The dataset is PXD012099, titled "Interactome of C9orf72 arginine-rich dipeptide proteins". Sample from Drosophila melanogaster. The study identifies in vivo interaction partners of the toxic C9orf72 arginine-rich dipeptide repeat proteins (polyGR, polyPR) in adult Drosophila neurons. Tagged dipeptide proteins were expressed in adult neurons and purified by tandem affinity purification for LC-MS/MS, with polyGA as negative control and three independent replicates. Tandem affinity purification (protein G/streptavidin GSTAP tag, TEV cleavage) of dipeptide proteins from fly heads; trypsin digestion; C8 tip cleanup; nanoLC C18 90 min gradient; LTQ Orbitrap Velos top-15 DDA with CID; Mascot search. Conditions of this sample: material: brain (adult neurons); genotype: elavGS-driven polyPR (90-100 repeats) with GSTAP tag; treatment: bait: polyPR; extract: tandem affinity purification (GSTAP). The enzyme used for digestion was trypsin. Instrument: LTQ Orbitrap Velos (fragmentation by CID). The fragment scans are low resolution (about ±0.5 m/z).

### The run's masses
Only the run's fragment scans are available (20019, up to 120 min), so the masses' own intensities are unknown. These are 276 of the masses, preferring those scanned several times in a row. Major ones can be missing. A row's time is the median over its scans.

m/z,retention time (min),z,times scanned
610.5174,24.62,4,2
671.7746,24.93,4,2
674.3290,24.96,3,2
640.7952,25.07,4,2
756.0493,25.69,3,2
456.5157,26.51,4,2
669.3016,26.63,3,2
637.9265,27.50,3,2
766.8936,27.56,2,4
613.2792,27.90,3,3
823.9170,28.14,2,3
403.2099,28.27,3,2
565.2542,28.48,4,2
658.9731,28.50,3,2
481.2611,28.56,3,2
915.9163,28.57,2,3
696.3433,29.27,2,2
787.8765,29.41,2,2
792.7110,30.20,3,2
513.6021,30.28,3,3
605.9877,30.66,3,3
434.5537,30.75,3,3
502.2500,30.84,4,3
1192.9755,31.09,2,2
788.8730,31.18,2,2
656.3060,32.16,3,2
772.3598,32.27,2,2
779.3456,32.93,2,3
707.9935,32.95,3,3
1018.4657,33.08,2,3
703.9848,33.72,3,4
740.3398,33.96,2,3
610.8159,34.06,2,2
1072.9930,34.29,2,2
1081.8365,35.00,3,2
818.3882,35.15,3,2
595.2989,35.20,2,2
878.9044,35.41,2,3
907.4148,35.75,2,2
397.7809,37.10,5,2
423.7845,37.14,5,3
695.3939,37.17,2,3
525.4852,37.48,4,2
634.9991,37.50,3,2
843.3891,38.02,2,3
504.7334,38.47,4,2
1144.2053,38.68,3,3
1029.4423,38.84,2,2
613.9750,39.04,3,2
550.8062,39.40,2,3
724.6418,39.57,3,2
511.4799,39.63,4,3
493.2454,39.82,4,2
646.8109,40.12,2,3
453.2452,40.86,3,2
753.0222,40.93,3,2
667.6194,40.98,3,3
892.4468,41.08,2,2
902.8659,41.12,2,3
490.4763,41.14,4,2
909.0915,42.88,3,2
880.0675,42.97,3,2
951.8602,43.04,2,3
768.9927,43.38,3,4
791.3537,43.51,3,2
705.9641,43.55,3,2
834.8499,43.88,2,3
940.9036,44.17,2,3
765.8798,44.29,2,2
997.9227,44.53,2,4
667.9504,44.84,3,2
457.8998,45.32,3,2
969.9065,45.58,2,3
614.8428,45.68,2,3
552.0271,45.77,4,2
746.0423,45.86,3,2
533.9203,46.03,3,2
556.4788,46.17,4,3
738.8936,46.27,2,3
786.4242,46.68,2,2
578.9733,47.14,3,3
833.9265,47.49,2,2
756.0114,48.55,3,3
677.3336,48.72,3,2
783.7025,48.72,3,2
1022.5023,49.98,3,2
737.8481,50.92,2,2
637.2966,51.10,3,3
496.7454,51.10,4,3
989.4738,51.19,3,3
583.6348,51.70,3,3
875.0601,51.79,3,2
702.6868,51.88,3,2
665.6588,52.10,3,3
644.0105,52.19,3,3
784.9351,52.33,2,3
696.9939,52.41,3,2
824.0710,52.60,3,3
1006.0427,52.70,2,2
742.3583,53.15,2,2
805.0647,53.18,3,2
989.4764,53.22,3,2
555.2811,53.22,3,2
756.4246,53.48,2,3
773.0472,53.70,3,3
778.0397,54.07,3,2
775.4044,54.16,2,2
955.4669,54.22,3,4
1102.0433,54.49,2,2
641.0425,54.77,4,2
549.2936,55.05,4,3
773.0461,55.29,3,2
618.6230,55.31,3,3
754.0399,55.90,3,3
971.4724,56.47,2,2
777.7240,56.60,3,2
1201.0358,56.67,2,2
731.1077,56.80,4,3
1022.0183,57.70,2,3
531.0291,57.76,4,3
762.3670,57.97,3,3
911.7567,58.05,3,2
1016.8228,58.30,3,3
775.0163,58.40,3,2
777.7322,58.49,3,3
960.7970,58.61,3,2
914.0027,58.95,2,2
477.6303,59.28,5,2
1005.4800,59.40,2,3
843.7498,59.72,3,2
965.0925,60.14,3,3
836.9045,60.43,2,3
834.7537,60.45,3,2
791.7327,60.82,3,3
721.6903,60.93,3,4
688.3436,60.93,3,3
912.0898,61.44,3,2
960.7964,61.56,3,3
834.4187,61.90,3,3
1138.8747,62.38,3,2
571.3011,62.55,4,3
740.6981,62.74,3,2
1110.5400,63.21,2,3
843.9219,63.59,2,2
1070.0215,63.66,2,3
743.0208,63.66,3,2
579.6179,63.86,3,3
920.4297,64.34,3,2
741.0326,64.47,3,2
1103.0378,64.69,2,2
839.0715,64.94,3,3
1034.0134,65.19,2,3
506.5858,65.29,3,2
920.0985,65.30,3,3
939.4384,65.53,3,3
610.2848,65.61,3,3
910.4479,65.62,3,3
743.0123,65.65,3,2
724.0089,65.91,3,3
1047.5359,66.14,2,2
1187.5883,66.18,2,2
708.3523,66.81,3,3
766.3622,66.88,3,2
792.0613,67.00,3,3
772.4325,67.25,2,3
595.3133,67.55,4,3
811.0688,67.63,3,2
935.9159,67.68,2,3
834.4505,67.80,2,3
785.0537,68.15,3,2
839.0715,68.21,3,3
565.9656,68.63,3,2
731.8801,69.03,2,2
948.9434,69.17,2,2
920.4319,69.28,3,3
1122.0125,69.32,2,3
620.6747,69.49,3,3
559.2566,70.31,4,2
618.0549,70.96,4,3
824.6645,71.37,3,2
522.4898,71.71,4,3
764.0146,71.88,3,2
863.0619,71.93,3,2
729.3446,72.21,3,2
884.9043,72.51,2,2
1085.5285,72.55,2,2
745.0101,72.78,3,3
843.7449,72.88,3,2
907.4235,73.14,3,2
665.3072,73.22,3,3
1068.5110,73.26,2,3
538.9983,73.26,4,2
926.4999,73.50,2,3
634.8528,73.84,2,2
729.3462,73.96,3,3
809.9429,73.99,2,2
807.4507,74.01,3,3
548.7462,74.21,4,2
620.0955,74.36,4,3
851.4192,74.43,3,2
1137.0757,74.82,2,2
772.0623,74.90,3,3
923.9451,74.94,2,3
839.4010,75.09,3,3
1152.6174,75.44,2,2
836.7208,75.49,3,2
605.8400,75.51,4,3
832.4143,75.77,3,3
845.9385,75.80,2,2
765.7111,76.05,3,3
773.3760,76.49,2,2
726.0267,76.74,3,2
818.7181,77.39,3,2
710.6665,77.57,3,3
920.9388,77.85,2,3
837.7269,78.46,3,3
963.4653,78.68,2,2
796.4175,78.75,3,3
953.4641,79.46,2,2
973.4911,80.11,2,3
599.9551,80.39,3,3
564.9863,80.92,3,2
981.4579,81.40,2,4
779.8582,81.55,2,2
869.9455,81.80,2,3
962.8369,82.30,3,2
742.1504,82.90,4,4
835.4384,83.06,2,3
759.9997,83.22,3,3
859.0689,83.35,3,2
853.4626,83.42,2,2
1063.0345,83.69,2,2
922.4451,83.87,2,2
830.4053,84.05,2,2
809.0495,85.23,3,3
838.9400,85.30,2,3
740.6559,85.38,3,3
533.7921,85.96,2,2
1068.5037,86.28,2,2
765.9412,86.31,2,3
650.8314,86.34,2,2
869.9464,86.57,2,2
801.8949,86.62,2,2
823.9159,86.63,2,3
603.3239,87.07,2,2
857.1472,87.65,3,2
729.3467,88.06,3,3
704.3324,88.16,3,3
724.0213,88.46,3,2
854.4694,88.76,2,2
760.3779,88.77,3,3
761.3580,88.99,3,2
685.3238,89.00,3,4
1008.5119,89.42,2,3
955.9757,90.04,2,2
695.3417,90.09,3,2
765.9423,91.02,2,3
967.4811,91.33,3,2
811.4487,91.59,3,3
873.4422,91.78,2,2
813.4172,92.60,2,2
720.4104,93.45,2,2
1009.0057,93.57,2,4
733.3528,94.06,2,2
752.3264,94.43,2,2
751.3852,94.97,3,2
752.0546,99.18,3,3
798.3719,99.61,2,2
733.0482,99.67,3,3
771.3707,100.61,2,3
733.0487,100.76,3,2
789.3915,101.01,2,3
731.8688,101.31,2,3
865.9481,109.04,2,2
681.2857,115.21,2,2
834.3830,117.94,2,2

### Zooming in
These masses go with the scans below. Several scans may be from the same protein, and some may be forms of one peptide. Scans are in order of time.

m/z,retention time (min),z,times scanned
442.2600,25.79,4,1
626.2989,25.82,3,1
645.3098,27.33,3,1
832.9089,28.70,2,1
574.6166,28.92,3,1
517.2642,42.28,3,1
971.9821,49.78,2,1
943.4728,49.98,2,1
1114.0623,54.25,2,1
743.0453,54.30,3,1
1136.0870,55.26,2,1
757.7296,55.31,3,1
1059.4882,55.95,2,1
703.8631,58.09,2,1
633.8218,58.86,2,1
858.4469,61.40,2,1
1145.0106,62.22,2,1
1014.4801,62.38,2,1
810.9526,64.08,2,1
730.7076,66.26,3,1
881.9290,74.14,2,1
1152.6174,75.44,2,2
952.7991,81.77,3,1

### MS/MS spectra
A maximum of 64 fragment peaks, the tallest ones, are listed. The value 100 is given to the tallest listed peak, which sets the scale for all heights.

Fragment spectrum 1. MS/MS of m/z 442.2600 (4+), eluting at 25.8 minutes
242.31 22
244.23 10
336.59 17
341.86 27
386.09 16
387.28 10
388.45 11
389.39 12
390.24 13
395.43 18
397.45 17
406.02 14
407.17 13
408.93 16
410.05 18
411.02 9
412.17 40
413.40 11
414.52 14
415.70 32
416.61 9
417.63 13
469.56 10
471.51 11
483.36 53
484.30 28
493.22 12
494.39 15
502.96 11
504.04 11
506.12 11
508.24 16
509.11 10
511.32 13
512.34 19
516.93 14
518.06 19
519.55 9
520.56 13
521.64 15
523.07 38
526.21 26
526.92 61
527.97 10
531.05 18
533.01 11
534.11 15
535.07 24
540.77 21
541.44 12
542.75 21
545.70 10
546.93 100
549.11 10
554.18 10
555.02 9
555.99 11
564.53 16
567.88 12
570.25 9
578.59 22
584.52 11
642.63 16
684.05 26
Call: KASIAQVKEEAKPAAPK
Conf.: 99%
Other contenders: nothing close
From: Bent, isoform F (bt, D1YSG0)
Peak identities:
546.93 → y16^3
483.36 → y5
523.07 → y15^3
684.05 → y13^2
578.59 → b11^2
386.09 → y4 or b11^3
642.63 → b12^2
584.52 → y11^2
244.23 → y2

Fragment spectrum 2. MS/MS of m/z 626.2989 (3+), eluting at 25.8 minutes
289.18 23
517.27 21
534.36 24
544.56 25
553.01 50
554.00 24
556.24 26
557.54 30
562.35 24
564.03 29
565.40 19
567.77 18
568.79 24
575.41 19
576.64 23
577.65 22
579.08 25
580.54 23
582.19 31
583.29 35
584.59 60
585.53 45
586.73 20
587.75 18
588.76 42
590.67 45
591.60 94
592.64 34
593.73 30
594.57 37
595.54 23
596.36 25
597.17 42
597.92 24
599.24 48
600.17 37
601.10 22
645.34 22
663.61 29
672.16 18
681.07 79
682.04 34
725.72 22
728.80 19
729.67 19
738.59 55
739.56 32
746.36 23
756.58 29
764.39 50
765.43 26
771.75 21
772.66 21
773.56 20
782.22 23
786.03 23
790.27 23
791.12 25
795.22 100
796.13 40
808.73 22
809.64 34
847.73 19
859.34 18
Call: C[Carbamidomethyl]QLDKQPDKTEC[Carbamidomethyl]NLK
Conf.: 99%
Other contenders: nothing close
From: Bent, isoform F (bt, D1YSG0)
Peak identities:
795.22 → y13^2
681.07 → y11^2
738.59 → y12^2
553.01 → y9^2
764.39 → y6
809.64 → b13^2
557.54 → b9^2
765.43 → y6 isotope
534.36 → y4
289.18 → b2
746.36 → y6-H2O
645.34 → b5
517.27 → b4 or y4-NH3

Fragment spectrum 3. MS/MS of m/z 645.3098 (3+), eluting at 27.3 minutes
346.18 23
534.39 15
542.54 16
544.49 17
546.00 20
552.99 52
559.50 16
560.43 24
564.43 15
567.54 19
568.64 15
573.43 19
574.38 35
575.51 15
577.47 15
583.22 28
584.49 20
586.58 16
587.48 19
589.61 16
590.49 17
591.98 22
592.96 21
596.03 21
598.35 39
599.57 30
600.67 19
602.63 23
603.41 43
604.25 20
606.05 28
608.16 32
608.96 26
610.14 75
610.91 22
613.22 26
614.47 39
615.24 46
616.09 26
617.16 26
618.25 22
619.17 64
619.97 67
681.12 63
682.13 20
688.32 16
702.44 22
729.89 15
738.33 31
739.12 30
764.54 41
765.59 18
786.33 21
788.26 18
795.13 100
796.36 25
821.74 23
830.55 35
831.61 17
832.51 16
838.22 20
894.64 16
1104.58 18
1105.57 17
Relative to scan 2, this peptide measures about 57.03 Da heavier. Shared peaks include that scan's y4, y6, y9^2, y11^2, y12^2 and y13^2. Shifted by that mass, divided by the ion's charge: that scan's b2 to 346.18, b5 to 702.44, b13^2 to 838.22.
Call: [Carbamidomethyl]-C[Carbamidomethyl]QLDKQPDKTEC[Carbamidomethyl]NLK
Conf.: 70%
Other contenders: nothing close
From: Bent, isoform F (bt, D1YSG0), if the peptide is right
Peak identities:
795.13 → y13^2
681.12 → y11^2
552.99 → y9^2
764.54 → y6
830.55 → b6
574.38 → b4
738.33 → y12^2
346.18 → b2
702.44 → b5
838.22 → b13^2
765.59 → y6 isotope
1104.58 → y9
831.61 → b6 isotope
894.64 → b14^2
575.51 → b4 isotope
534.39 → y4

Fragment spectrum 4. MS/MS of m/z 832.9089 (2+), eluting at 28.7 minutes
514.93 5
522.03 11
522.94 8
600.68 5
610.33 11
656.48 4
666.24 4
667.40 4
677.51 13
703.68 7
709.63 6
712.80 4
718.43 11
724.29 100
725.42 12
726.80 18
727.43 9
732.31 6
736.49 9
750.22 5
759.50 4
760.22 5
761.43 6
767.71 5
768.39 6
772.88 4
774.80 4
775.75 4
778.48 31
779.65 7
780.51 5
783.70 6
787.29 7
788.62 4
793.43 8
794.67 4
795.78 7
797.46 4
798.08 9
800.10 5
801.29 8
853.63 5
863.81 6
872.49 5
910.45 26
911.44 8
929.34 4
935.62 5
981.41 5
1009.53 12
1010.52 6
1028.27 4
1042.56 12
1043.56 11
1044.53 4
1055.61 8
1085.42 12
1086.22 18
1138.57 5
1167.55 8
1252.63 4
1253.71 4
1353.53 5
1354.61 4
Call: VIVTNEVGKDESSC[Carbamidomethyl]K
Conf.: 99%
Other contenders: nothing close
From: Bent, isoform F (bt, D1YSG0)
Peak identities:
910.45 → y8
726.80 → y13^2
677.51 → y12^2
1009.53 → y9
610.33 → y5
1055.61 → b10
1167.55 → b11-NH3
911.44 → y8 isotope
1010.52 → y9 isotope
1138.57 → y10
1252.63 → y11
656.48 → b6

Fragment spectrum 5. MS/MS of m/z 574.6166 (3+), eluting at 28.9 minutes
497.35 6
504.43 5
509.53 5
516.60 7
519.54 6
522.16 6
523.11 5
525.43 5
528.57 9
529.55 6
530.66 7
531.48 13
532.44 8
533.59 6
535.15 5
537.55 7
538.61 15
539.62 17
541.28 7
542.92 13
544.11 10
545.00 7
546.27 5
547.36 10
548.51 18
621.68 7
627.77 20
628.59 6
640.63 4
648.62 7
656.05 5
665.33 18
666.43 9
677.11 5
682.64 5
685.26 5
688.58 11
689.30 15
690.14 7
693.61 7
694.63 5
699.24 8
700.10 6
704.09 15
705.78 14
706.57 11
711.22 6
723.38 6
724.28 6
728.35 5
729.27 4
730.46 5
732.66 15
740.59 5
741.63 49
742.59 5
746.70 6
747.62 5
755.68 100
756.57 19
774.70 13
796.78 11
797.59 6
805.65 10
Call: not identified

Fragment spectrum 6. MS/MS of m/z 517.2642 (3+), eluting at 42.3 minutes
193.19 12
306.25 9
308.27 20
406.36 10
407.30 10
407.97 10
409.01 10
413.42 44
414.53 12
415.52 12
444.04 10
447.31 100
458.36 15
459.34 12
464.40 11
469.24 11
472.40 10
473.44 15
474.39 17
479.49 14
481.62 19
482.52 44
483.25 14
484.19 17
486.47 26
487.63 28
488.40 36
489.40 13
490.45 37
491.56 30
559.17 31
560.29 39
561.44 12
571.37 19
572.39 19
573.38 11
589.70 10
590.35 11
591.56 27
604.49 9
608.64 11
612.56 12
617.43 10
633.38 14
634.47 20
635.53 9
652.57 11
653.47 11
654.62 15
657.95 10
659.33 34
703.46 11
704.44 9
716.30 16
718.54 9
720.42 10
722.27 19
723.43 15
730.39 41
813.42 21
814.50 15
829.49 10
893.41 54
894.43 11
Call: KTDIIEQYADEPK
Conf.: 90%
Other contenders: nothing close
From: Bent, isoform F (bt, D1YSG0)
Peak identities:
490.45 → y8^2
488.40 → y4
559.17 → y5
571.37 → b5
722.27 → y6
458.36 → b4
489.40 → y4 isotope

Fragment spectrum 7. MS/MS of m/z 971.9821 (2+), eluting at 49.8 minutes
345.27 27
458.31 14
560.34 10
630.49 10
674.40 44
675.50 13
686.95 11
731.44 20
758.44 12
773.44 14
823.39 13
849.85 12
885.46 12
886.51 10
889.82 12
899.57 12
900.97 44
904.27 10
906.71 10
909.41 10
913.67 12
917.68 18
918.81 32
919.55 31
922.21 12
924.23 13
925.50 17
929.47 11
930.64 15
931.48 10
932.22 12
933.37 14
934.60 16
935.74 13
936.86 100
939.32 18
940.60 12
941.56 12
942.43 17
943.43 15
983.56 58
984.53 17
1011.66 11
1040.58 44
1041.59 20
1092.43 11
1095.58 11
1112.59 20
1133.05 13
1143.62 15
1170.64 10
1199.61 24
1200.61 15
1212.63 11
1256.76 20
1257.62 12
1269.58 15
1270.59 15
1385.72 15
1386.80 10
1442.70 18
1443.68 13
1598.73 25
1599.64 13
Call: AVNSEGE[Carbamidomethyl]SEPLVTDIPTK
Conf.: 50%
Other contenders: AVNSE[Carbamidomethyl]GESEPLVTDIPTK (10%); [Carbamidomethyl]-AVNSEGESEPLVTDIPTK (5%)
From: Bent, isoform F (bt, D1YSG0), if the peptide is right
Peak identities for the first candidate:
936.86 → y17^2
983.56 → y9
674.40 → y6
345.27 → y3
1598.73 → b15
1199.61 → y11
1112.59 → y10
1442.70 → y13
984.53 → y9 isotope
942.43 → b9-H2O
1200.61 → y11 isotope
1385.72 → y12
1269.58 → b12
1270.59 → b12 isotope
773.44 → y7
458.31 → y4
1599.64 → b15 isotope
1443.68 → y13 isotope
675.50 → y6 isotope
1095.58 → y10-NH3
1170.64 → b11
1386.80 → y12 isotope
886.51 → y8

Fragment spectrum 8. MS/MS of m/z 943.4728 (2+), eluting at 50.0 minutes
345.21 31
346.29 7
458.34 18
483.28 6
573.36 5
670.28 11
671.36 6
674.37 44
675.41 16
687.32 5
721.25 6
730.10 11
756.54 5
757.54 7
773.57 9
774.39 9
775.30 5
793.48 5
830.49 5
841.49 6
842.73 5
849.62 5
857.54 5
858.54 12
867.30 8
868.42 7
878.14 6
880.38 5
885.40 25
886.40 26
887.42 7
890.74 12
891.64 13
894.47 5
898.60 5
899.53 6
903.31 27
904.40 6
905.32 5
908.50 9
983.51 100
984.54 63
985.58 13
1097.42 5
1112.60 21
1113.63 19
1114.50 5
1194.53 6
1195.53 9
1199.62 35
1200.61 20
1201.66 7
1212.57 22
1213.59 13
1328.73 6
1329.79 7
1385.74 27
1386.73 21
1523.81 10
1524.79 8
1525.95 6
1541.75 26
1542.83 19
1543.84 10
Call: AVNSEGESEPLVTDIPTK
Conf.: 99%
Other contenders: nothing close
From: Bent, isoform F (bt, D1YSG0)
Peak identities:
983.51 → y9
984.54 → y9 isotope
674.37 → y6
1199.62 → y11
345.21 → y3
903.31 → b9
1385.74 → y13
1541.75 → b15
886.40 → y8 or b9-NH3
885.40 → b9-H2O
1212.57 → b12
1386.73 → y13 isotope
1112.60 → y10
1200.61 → y11 isotope
1542.83 → b15 isotope
458.34 → y4
675.41 → y6 isotope
1213.59 → b12 isotope
858.54 → y16^2
670.28 → b7-NH3
1523.81 → b15-H2O
774.39 → b8
773.57 → y7
1195.53 → b12-NH3
1524.79 → b15-H2O isotope
1328.73 → y12
1194.53 → b12-H2O
904.40 → b9 isotope
671.36 → b7-NH3 isotope
687.32 → b7
573.36 → y5
775.30 → b8 isotope

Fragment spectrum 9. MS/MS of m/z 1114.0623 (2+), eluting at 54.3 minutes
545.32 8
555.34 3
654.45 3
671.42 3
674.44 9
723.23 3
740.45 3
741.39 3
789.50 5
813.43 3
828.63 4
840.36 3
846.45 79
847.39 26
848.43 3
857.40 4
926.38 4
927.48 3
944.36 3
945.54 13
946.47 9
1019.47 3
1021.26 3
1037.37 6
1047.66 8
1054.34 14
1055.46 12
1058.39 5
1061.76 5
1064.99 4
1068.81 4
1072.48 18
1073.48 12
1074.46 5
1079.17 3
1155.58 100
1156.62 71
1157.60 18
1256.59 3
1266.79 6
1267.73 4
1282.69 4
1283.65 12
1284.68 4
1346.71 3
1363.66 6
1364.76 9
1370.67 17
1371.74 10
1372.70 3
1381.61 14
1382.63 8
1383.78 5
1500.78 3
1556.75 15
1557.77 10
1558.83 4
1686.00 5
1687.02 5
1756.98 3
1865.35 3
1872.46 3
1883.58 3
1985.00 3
Call: VSAVNAEGESQPLVGDESIVAR
Conf.: 99%
Other contenders: nothing close
From: Bent, isoform F (bt, D1YSG0)
Peak identities:
1155.58 → y11
846.45 → y8
1156.62 → y11 isotope
847.39 → y8 isotope
1072.48 → b11
1370.67 → y13
1556.75 → y15
1381.61 → b14
1054.34 → b11-H2O
945.54 → y9
1073.48 → b11 isotope
1283.65 → y12
1557.77 → y15 isotope
1371.74 → y13 isotope
674.44 → y6
1364.76 → b14-NH3
946.47 → y9 isotope
545.32 → y5
1382.63 → b14 isotope
1363.66 → b14-H2O
789.50 → y7
1284.68 → y12 isotope
926.38 → b10-H2O
1282.69 → b13
857.40 → b9
840.36 → b9-NH3
1756.98 → y17
944.36 → b10
671.42 → b7

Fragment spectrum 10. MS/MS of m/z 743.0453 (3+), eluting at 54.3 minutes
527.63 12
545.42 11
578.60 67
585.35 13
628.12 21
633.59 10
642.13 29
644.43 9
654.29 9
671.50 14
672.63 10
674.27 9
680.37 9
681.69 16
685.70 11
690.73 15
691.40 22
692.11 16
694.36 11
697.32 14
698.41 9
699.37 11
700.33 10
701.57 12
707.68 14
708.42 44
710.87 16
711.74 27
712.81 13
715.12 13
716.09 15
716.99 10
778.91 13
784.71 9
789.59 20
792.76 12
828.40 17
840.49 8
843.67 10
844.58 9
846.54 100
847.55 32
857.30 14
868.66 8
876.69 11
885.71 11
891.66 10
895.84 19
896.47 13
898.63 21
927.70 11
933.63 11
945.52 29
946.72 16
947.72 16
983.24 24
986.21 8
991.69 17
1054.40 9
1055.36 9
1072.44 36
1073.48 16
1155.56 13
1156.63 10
The same neutral mass as scan 9, in a different charge state and at about the same time. Shared peaks include scan 9's b7, b11, y5, y6, y7, y8, y9 and y11.
Call: VSAVNAEGESQPLVGDESIVAR
Conf.: 90%
Other contenders: nothing close
From: Bent, isoform F (bt, D1YSG0)
Peak identities:
846.54 → y8
578.60 → y11^2
1072.44 → b11
847.55 → y8 isotope
945.52 → y9
691.40 → b14^2
789.59 → y7
991.69 → b20^2
1073.48 → b11 isotope
946.72 → y9 isotope
671.50 → b7
778.91 → y15^2
1155.56 → y11
585.35 → b12^2
545.42 → y5
885.71 → b18^2
1156.63 → y11 isotope
843.67 → y16^2
674.27 → y6

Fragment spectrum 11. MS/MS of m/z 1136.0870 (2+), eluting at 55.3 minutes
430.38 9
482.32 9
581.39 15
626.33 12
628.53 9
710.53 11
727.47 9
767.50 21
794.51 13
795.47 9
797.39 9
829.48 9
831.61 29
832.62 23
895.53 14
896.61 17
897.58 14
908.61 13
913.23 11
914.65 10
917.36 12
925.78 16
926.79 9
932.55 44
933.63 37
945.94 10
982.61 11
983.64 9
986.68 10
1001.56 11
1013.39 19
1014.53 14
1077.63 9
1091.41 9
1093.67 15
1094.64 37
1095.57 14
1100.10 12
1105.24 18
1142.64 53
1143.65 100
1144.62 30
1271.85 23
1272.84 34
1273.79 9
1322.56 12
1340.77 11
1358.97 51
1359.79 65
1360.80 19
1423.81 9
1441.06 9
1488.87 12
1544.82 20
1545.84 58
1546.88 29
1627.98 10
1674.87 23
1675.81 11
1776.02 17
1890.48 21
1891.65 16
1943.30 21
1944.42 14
Call: VLAVNTEGESEPLTGEQSVIAK
Conf.: 90%
Other contenders: nothing close
From: Bent, isoform F (bt, D1YSG0)
Peak identities:
1142.64 → y11
1358.97 → y13
932.55 → y9
831.61 → y8
1271.85 → y12
767.50 → b8-NH3
1544.82 → y15
896.61 → b9-NH3
581.39 → b6-NH3
895.53 → b9-H2O
982.61 → b10-H2O
1340.77 → y13-H2O
710.53 → b7-NH3
914.65 → y9-H2O
1423.81 → b14-NH3
628.53 → y6-NH3
727.47 → b7
430.38 → y4

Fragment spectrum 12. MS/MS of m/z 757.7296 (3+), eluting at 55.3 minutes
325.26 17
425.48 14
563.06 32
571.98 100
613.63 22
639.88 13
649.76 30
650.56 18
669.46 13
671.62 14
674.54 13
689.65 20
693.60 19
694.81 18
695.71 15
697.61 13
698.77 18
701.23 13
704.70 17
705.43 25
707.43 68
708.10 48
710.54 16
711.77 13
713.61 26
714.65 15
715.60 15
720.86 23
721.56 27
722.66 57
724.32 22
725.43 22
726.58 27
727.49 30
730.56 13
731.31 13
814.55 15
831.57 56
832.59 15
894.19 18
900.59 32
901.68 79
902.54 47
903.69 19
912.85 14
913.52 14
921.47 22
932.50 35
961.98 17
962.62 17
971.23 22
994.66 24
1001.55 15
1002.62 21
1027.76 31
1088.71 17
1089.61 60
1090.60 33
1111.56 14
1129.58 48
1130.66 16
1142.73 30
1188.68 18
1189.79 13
The same neutral mass as scan 11, at another charge and at about the same time. Recurring here: that scan's b7, y8, y9 and y11.
Call: VLAVNTEGESEPLTGEQSVIAK
Conf.: 90%
Other contenders: nothing close
From: Bent, isoform F (bt, D1YSG0)
Peak identities:
571.98 → y11^2
831.57 → y8
1129.58 → b11
932.50 → y9
1027.76 → b20^2
727.49 → b7
1142.73 → y11
994.66 → y19^2
720.86 → b14^2
971.23 → b19^2
921.47 → b18^2
1130.66 → b11 isotope
832.59 → y8 isotope
913.52 → b9
1111.56 → b11-H2O

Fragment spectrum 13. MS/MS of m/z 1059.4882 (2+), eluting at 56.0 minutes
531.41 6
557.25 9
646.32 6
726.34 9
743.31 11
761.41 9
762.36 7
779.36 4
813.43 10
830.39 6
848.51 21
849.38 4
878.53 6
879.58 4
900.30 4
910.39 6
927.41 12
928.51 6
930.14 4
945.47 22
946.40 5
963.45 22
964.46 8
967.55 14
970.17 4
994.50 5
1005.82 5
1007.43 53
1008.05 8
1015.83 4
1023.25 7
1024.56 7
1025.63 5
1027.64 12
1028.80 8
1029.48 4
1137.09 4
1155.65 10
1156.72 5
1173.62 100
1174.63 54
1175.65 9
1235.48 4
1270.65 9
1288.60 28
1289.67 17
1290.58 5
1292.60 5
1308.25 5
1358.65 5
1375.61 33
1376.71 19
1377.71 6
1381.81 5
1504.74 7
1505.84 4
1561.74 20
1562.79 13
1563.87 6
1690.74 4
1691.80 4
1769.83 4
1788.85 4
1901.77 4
Call: AINEEGESDPLDSDDSIIAK
Conf.: 99%
Other contenders: nothing close
From: Bent, isoform F (bt, D1YSG0)
Peak identities:
1173.62 → y11
1174.63 → y11 isotope
1375.61 → y13
1288.60 → y12
945.47 → b9 or y9-H2O
963.45 → y9
848.51 → y8
1561.74 → y15
1376.71 → y13 isotope
1289.67 → y12 isotope
967.55 → y18^2
1562.79 → y15 isotope
927.41 → b9-H2O
743.31 → b7
1155.65 → y11-H2O or b11
813.43 → b8-NH3
557.25 → b5
1270.65 → b12 or y12-H2O
761.41 → y7
726.34 → b7-NH3
964.46 → y9 isotope
1504.74 → y14
910.39 → y17^2
646.32 → y6
531.41 → y5
1358.65 → y13-NH3
849.38 → y8 isotope
1769.83 → b17-H2O
1505.84 → y14 isotope
1691.80 → y16 isotope
1690.74 → y16

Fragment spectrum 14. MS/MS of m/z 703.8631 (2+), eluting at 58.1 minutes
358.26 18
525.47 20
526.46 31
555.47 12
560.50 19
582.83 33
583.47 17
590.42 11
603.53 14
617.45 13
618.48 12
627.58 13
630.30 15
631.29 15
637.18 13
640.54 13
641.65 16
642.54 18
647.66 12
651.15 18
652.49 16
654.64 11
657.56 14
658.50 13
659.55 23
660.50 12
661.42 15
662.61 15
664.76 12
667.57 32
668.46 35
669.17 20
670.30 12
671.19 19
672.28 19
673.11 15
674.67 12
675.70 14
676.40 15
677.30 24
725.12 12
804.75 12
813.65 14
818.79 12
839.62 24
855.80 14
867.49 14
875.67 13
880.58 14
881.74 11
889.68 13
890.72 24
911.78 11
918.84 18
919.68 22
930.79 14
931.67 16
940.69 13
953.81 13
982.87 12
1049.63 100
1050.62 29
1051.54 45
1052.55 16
Call: none found

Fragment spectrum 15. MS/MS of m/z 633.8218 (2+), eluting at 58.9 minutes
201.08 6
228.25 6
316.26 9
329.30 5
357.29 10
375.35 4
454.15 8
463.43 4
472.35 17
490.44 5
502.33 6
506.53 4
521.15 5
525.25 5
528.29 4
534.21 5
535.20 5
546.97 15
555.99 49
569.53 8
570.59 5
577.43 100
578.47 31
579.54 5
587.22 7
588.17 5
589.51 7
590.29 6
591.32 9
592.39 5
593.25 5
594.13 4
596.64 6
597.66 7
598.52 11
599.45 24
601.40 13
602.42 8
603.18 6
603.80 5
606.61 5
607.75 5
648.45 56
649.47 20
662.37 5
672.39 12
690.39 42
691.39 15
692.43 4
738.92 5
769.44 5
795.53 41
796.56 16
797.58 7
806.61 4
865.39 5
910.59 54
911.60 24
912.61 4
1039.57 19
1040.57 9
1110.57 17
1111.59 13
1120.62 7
Call: GVAEDFAPSFVK
Conf.: 99%
Other contenders: nothing close
From: Bent, isoform F (bt, D1YSG0)
Peak identities:
577.43 → y5
648.45 → y6
910.59 → y8
555.99 → y10^2
690.39 → b7
795.53 → y7
578.47 → y5 isotope
911.60 → y8 isotope
649.47 → y6 isotope
1039.57 → y9
1110.57 → y10
472.35 → b5
796.56 → y7 isotope
691.39 → b7 isotope
546.97 → y10-H2O^2
601.40 → b6-H2O
1111.59 → y10 isotope
672.39 → b7-H2O
357.29 → b4
591.32 → a6
1040.57 → y9 isotope
454.15 → b5-H2O
1120.62 → b11
769.44 → b8-H2O
662.37 → a7
329.30 → a4
463.43 → y4-NH3
375.35 → y3-H2O

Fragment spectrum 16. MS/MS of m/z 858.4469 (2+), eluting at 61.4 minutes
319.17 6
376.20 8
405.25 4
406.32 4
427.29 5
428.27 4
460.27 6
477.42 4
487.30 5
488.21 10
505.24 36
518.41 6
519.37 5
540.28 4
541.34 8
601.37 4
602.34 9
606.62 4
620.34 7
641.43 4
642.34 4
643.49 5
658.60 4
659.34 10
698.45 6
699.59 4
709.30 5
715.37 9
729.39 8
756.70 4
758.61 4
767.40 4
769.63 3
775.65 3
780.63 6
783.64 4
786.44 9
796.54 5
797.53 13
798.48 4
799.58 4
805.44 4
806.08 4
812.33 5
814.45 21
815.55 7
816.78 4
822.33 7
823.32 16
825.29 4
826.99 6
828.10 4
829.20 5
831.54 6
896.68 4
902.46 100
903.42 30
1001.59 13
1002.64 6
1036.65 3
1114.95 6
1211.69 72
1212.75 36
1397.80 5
Call: [Carbamidomethyl]-FNGEPIVPSESIEIK
Conf.: 80%
Other contenders: nothing close
From: Bent, isoform F (bt, D1YSG0), if the peptide is right
Peak identities:
902.46 → y8
1211.69 → y11
505.24 → b4
1212.75 → y11 isotope
903.42 → y8 isotope
814.45 → b7
1001.59 → y9
797.53 → b7-NH3
488.21 → b4-NH3
715.37 → b6
602.34 → b5
786.44 → a7
376.20 → b3
815.55 → b7 isotope
698.45 → b6-NH3
1002.64 → y9 isotope
319.17 → b2
796.54 → b7-H2O
487.30 → b4-H2O
1397.80 → y13
798.48 → b7-NH3 isotope
805.44 → y7

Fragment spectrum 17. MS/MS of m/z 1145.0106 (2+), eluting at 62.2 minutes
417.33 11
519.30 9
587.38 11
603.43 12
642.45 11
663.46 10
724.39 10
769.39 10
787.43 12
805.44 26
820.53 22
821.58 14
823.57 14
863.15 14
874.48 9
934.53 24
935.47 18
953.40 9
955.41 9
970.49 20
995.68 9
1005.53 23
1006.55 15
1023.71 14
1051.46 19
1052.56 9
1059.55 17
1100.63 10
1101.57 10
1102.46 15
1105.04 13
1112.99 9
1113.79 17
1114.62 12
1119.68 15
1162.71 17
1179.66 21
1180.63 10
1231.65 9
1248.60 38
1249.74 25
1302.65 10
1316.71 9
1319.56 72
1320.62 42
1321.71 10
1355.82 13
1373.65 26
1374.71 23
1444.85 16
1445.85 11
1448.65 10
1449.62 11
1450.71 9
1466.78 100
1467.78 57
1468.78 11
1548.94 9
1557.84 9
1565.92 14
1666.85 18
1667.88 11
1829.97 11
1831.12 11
Call: SDSGIYTVFAENANGEDSADVK
Conf.: 99%
Other contenders: nothing close
From: Bent, isoform F (bt, D1YSG0)
Peak identities:
1466.78 → y14
1319.56 → y13
1467.78 → y14 isotope
1320.62 → y13 isotope
1248.60 → y12
805.44 → b8-H2O
1249.74 → y12 isotope
934.53 → y9
1005.53 → y10
820.53 → y8
970.49 → b9
1666.85 → y16
1006.55 → y10 isotope
1119.68 → y11
1565.92 → y15
821.58 → y8 isotope
823.57 → b8
1355.82 → b13
1831.12 → y17 isotope
1829.97 → y17
1667.88 → y16 isotope
724.39 → b7
1101.57 → y11-H2O or y21^2
1302.65 → y13-NH3
519.30 → y5
1231.65 → y12-NH3

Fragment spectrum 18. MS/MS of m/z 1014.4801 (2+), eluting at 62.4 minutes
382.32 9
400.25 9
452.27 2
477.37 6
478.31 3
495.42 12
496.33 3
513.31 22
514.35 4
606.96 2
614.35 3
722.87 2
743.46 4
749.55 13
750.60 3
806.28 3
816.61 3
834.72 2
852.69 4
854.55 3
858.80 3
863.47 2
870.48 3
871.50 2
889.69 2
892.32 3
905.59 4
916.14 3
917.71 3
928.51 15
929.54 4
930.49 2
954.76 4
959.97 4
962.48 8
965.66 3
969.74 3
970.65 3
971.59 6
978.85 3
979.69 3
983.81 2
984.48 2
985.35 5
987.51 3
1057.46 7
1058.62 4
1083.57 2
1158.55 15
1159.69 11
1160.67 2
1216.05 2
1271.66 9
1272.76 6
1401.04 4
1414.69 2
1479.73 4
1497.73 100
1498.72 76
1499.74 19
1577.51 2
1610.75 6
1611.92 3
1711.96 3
Call: NTTTIPELTEGQEYEFR
Conf.: 99%
Other contenders: nothing close
From: Bent, isoform F (bt, D1YSG0)
Peak identities:
1497.73 → y12
1498.72 → y12 isotope
513.31 → b5-H2O
928.51 → y7
1158.55 → y9
749.55 → y12^2
1159.69 → y9 isotope
400.25 → b4-H2O
1271.66 → y10
1057.46 → y8
1272.76 → y10 isotope
971.59 → b9
1610.75 → y13
929.54 → y7 isotope
743.46 → y5
1058.62 → y8 isotope
1479.73 → y12-H2O
614.35 → y4
1611.92 → y13 isotope
870.48 → b8
1711.96 → y14
1414.69 → b13
871.50 → y6
1083.57 → b10-NH3

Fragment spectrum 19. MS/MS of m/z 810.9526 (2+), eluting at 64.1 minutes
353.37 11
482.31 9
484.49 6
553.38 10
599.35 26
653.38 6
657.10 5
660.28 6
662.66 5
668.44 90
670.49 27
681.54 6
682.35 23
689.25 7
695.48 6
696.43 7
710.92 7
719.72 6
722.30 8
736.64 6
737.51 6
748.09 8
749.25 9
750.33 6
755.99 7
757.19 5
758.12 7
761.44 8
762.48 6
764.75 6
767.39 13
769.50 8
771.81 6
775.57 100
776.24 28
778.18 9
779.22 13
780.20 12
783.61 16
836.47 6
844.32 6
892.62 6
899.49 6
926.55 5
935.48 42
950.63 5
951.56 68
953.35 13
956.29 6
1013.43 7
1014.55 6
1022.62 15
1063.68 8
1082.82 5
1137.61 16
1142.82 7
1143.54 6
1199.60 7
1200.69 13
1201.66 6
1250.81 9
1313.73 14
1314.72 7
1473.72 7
Call: [Carbamidomethyl]-VTILDAPSVPEGPLR
Conf.: 55%
Other contenders: nothing close
From: Bent, isoform F (bt, D1YSG0), if the peptide is right
Peak identities:
668.44 → y6
951.56 → y9
935.48 → b9-H2O
670.49 → b6
599.35 → b5
682.35 → y13^2
1137.61 → y11
1022.62 → y10
953.35 → b9
767.39 → y7 or b7
353.37 → b3-H2O
553.38 → y5-H2O
1250.81 → y12
484.49 → b4

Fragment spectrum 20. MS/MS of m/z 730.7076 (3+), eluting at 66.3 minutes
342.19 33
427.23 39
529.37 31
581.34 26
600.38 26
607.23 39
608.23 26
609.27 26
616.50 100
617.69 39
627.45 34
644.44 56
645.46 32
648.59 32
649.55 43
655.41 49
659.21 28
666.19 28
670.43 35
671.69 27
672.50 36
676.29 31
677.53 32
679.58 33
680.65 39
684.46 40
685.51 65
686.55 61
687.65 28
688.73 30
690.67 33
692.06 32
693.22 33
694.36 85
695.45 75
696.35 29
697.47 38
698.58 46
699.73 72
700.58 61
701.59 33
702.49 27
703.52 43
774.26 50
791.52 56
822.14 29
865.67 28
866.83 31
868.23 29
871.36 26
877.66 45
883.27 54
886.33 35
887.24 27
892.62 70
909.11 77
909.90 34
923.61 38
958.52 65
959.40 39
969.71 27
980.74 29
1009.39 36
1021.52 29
Call: AINKEGESEPLETFDAIVAR with an M+1 precursor
Conf.: 85%
Other contenders: nothing close
From: Bent, isoform F (bt, D1YSG0)
Peak identities:
616.50 → y11^2
892.62 → y8
958.52 → b9
791.52 → y7
644.44 → y6
649.55 → b12^2
959.40 → b9 isotope
427.23 → b4
529.37 → y5
822.14 → b15-H2O^2
1021.52 → y9

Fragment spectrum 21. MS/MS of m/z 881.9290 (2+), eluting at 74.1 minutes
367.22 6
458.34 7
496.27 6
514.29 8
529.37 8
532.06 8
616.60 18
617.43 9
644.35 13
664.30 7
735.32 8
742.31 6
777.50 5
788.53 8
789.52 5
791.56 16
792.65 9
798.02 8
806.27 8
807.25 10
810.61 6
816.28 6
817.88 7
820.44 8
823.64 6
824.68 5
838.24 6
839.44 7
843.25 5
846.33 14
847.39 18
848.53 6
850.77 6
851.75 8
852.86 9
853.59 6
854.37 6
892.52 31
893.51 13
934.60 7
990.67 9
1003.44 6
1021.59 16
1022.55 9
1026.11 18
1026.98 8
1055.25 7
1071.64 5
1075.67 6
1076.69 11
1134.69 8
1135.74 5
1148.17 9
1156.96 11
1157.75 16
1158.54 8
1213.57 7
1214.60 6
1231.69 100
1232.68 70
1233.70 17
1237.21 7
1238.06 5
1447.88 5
Call: EGESEPLETFDAIVAR
Conf.: 99%
Other contenders: nothing close
From: Bent, isoform F (bt, D1YSG0)
Peak identities:
1231.69 → y11
1232.68 → y11 isotope
892.52 → y8
616.60 → y11^2
791.56 → y7
1021.59 → y9
893.51 → y8 isotope
644.35 → y6
1022.55 → y9 isotope
792.65 → y7 isotope
532.06 → b5
514.29 → b5-H2O
529.37 → y5
1134.69 → y10
458.34 → y4
854.37 → b8-NH3
742.31 → b7
1135.74 → y10 isotope
1447.88 → y13

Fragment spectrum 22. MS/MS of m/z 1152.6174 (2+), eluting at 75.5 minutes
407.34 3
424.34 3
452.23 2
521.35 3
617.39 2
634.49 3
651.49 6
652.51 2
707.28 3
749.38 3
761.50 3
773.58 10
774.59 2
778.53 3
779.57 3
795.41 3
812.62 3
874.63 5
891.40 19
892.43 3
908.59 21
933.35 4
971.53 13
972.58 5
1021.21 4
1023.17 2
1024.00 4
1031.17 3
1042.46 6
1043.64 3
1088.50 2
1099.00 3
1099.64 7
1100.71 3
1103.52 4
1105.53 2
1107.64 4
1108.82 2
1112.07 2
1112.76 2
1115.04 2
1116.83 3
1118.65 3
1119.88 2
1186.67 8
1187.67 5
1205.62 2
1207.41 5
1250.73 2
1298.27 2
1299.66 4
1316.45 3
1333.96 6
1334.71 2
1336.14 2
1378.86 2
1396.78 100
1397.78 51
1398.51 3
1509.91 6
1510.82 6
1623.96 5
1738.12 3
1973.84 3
Call: AGEPVNLNIPISGAPTPTIEWK
Conf.: 99%
Other contenders: nothing close
From: Bent, isoform F (bt, D1YSG0)
Peak identities:
1396.78 → y13
1397.78 → y13 isotope
908.59 → b9
891.40 → b9-NH3
971.53 → y8
773.58 → y6
1186.67 → y11
1099.64 → y10
1510.82 → y14 isotope
1509.91 → y14
1623.96 → y15
874.63 → y7
972.58 → y8 isotope
1299.66 → y12
1118.65 → b11
892.43 → b9-NH3 isotope
778.53 → b8-NH3
795.41 → b8
812.62 → y15^2
774.59 → y6 isotope
1378.86 → y13-H2O
1205.62 → b12

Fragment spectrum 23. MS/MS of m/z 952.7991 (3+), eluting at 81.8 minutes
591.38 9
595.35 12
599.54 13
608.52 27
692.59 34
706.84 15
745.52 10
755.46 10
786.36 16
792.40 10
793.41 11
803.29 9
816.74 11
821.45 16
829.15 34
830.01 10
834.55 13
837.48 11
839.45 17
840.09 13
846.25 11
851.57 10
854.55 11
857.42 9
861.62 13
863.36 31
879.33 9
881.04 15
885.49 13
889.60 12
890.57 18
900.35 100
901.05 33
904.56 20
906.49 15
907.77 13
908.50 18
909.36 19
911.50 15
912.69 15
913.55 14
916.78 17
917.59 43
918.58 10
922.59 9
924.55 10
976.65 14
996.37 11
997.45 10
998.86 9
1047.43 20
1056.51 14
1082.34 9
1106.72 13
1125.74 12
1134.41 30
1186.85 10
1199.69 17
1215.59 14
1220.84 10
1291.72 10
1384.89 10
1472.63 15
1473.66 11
Call: SGEPIFLDINISGEPAPDVTWNQNNK with an M+1 precursor
Conf.: 90%
Other contenders: nothing close
From: Bent, isoform F (bt, D1YSG0)
Peak identities:
829.15 → y15^2
692.59 → y12^2
608.52 → y10^2
904.56 → y7
1199.69 → b11
786.36 → y6-NH3
1472.63 → b14
976.65 → b19^2
1056.51 → y19^2
1215.59 → y10
885.49 → y16^2
1473.66 → b14 isotope
1384.89 → y25^2
1186.85 → y21^2
1291.72 → y23^2
803.29 → y6

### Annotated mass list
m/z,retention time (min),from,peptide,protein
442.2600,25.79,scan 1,KASIAQVKEEAKPAAPK,"Bent, isoform F (D1YSG0)"
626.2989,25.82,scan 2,C[Carbamidomethyl]QLDKQPDKTEC[Carbamidomethyl]NLK,"Bent, isoform F (D1YSG0)"
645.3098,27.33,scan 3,[Carbamidomethyl]-C[Carbamidomethyl]QLDKQPDKTEC[Carbamidomethyl]NLK (uncertain),"Bent, isoform F (D1YSG0), if the peptide is right"
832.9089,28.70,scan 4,VIVTNEVGKDESSC[Carbamidomethyl]K,"Bent, isoform F (D1YSG0)"
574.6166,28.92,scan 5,unknown,-
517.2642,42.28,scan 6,KTDIIEQYADEPK,"Bent, isoform F (D1YSG0)"
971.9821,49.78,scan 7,AVNSEGE[Carbamidomethyl]SEPLVTDIPTK (uncertain),"Bent, isoform F (D1YSG0), if the peptide is right"
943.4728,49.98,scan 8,AVNSEGESEPLVTDIPTK,"Bent, isoform F (D1YSG0)"
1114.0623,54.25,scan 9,VSAVNAEGESQPLVGDESIVAR,"Bent, isoform F (D1YSG0)"
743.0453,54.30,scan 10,VSAVNAEGESQPLVGDESIVAR,"Bent, isoform F (D1YSG0)"
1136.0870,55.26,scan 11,VLAVNTEGESEPLTGEQSVIAK,"Bent, isoform F (D1YSG0)"
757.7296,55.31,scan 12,VLAVNTEGESEPLTGEQSVIAK,"Bent, isoform F (D1YSG0)"
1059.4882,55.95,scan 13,AINEEGESDPLDSDDSIIAK,"Bent, isoform F (D1YSG0)"
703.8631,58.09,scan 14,unknown,-
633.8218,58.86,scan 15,GVAEDFAPSFVK,"Bent, isoform F (D1YSG0)"
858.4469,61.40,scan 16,[Carbamidomethyl]-FNGEPIVPSESIEIK (uncertain),"Bent, isoform F (D1YSG0), if the peptide is right"
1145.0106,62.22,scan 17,SDSGIYTVFAENANGEDSADVK,"Bent, isoform F (D1YSG0)"
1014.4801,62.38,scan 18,NTTTIPELTEGQEYEFR,"Bent, isoform F (D1YSG0)"
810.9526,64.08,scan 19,[Carbamidomethyl]-VTILDAPSVPEGPLR (uncertain),"Bent, isoform F (D1YSG0), if the peptide is right"
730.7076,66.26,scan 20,AINKEGESEPLETFDAIVAR with an M+1 precursor,"Bent, isoform F (D1YSG0)"
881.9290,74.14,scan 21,EGESEPLETFDAIVAR,"Bent, isoform F (D1YSG0)"
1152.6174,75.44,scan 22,AGEPVNLNIPISGAPTPTIEWK,"Bent, isoform F (D1YSG0)"
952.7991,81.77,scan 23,SGEPIFLDINISGEPAPDVTWNQNNK with an M+1 precursor,"Bent, isoform F (D1YSG0)"

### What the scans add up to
- Scans 1, 2, 4, 6, 8, 9, 10, 11, 12, 13, 15, 17, 18, 20, 21, 22 and 23: 15 peptides of Bent, isoform F (bt, D1YSG0). These scans cover residues 2-13, 819-833, 1103-1119, 1191-1203, 1805-1819, 2476-2495, 3076-3095, 3964-3981, 4258-4279, 4404-4429, 4852-4873, 5045-5066, 5821-5837 and 6179-6200 of its 8933 residues. Scans 3, 7, 16 and 19 may belong here too.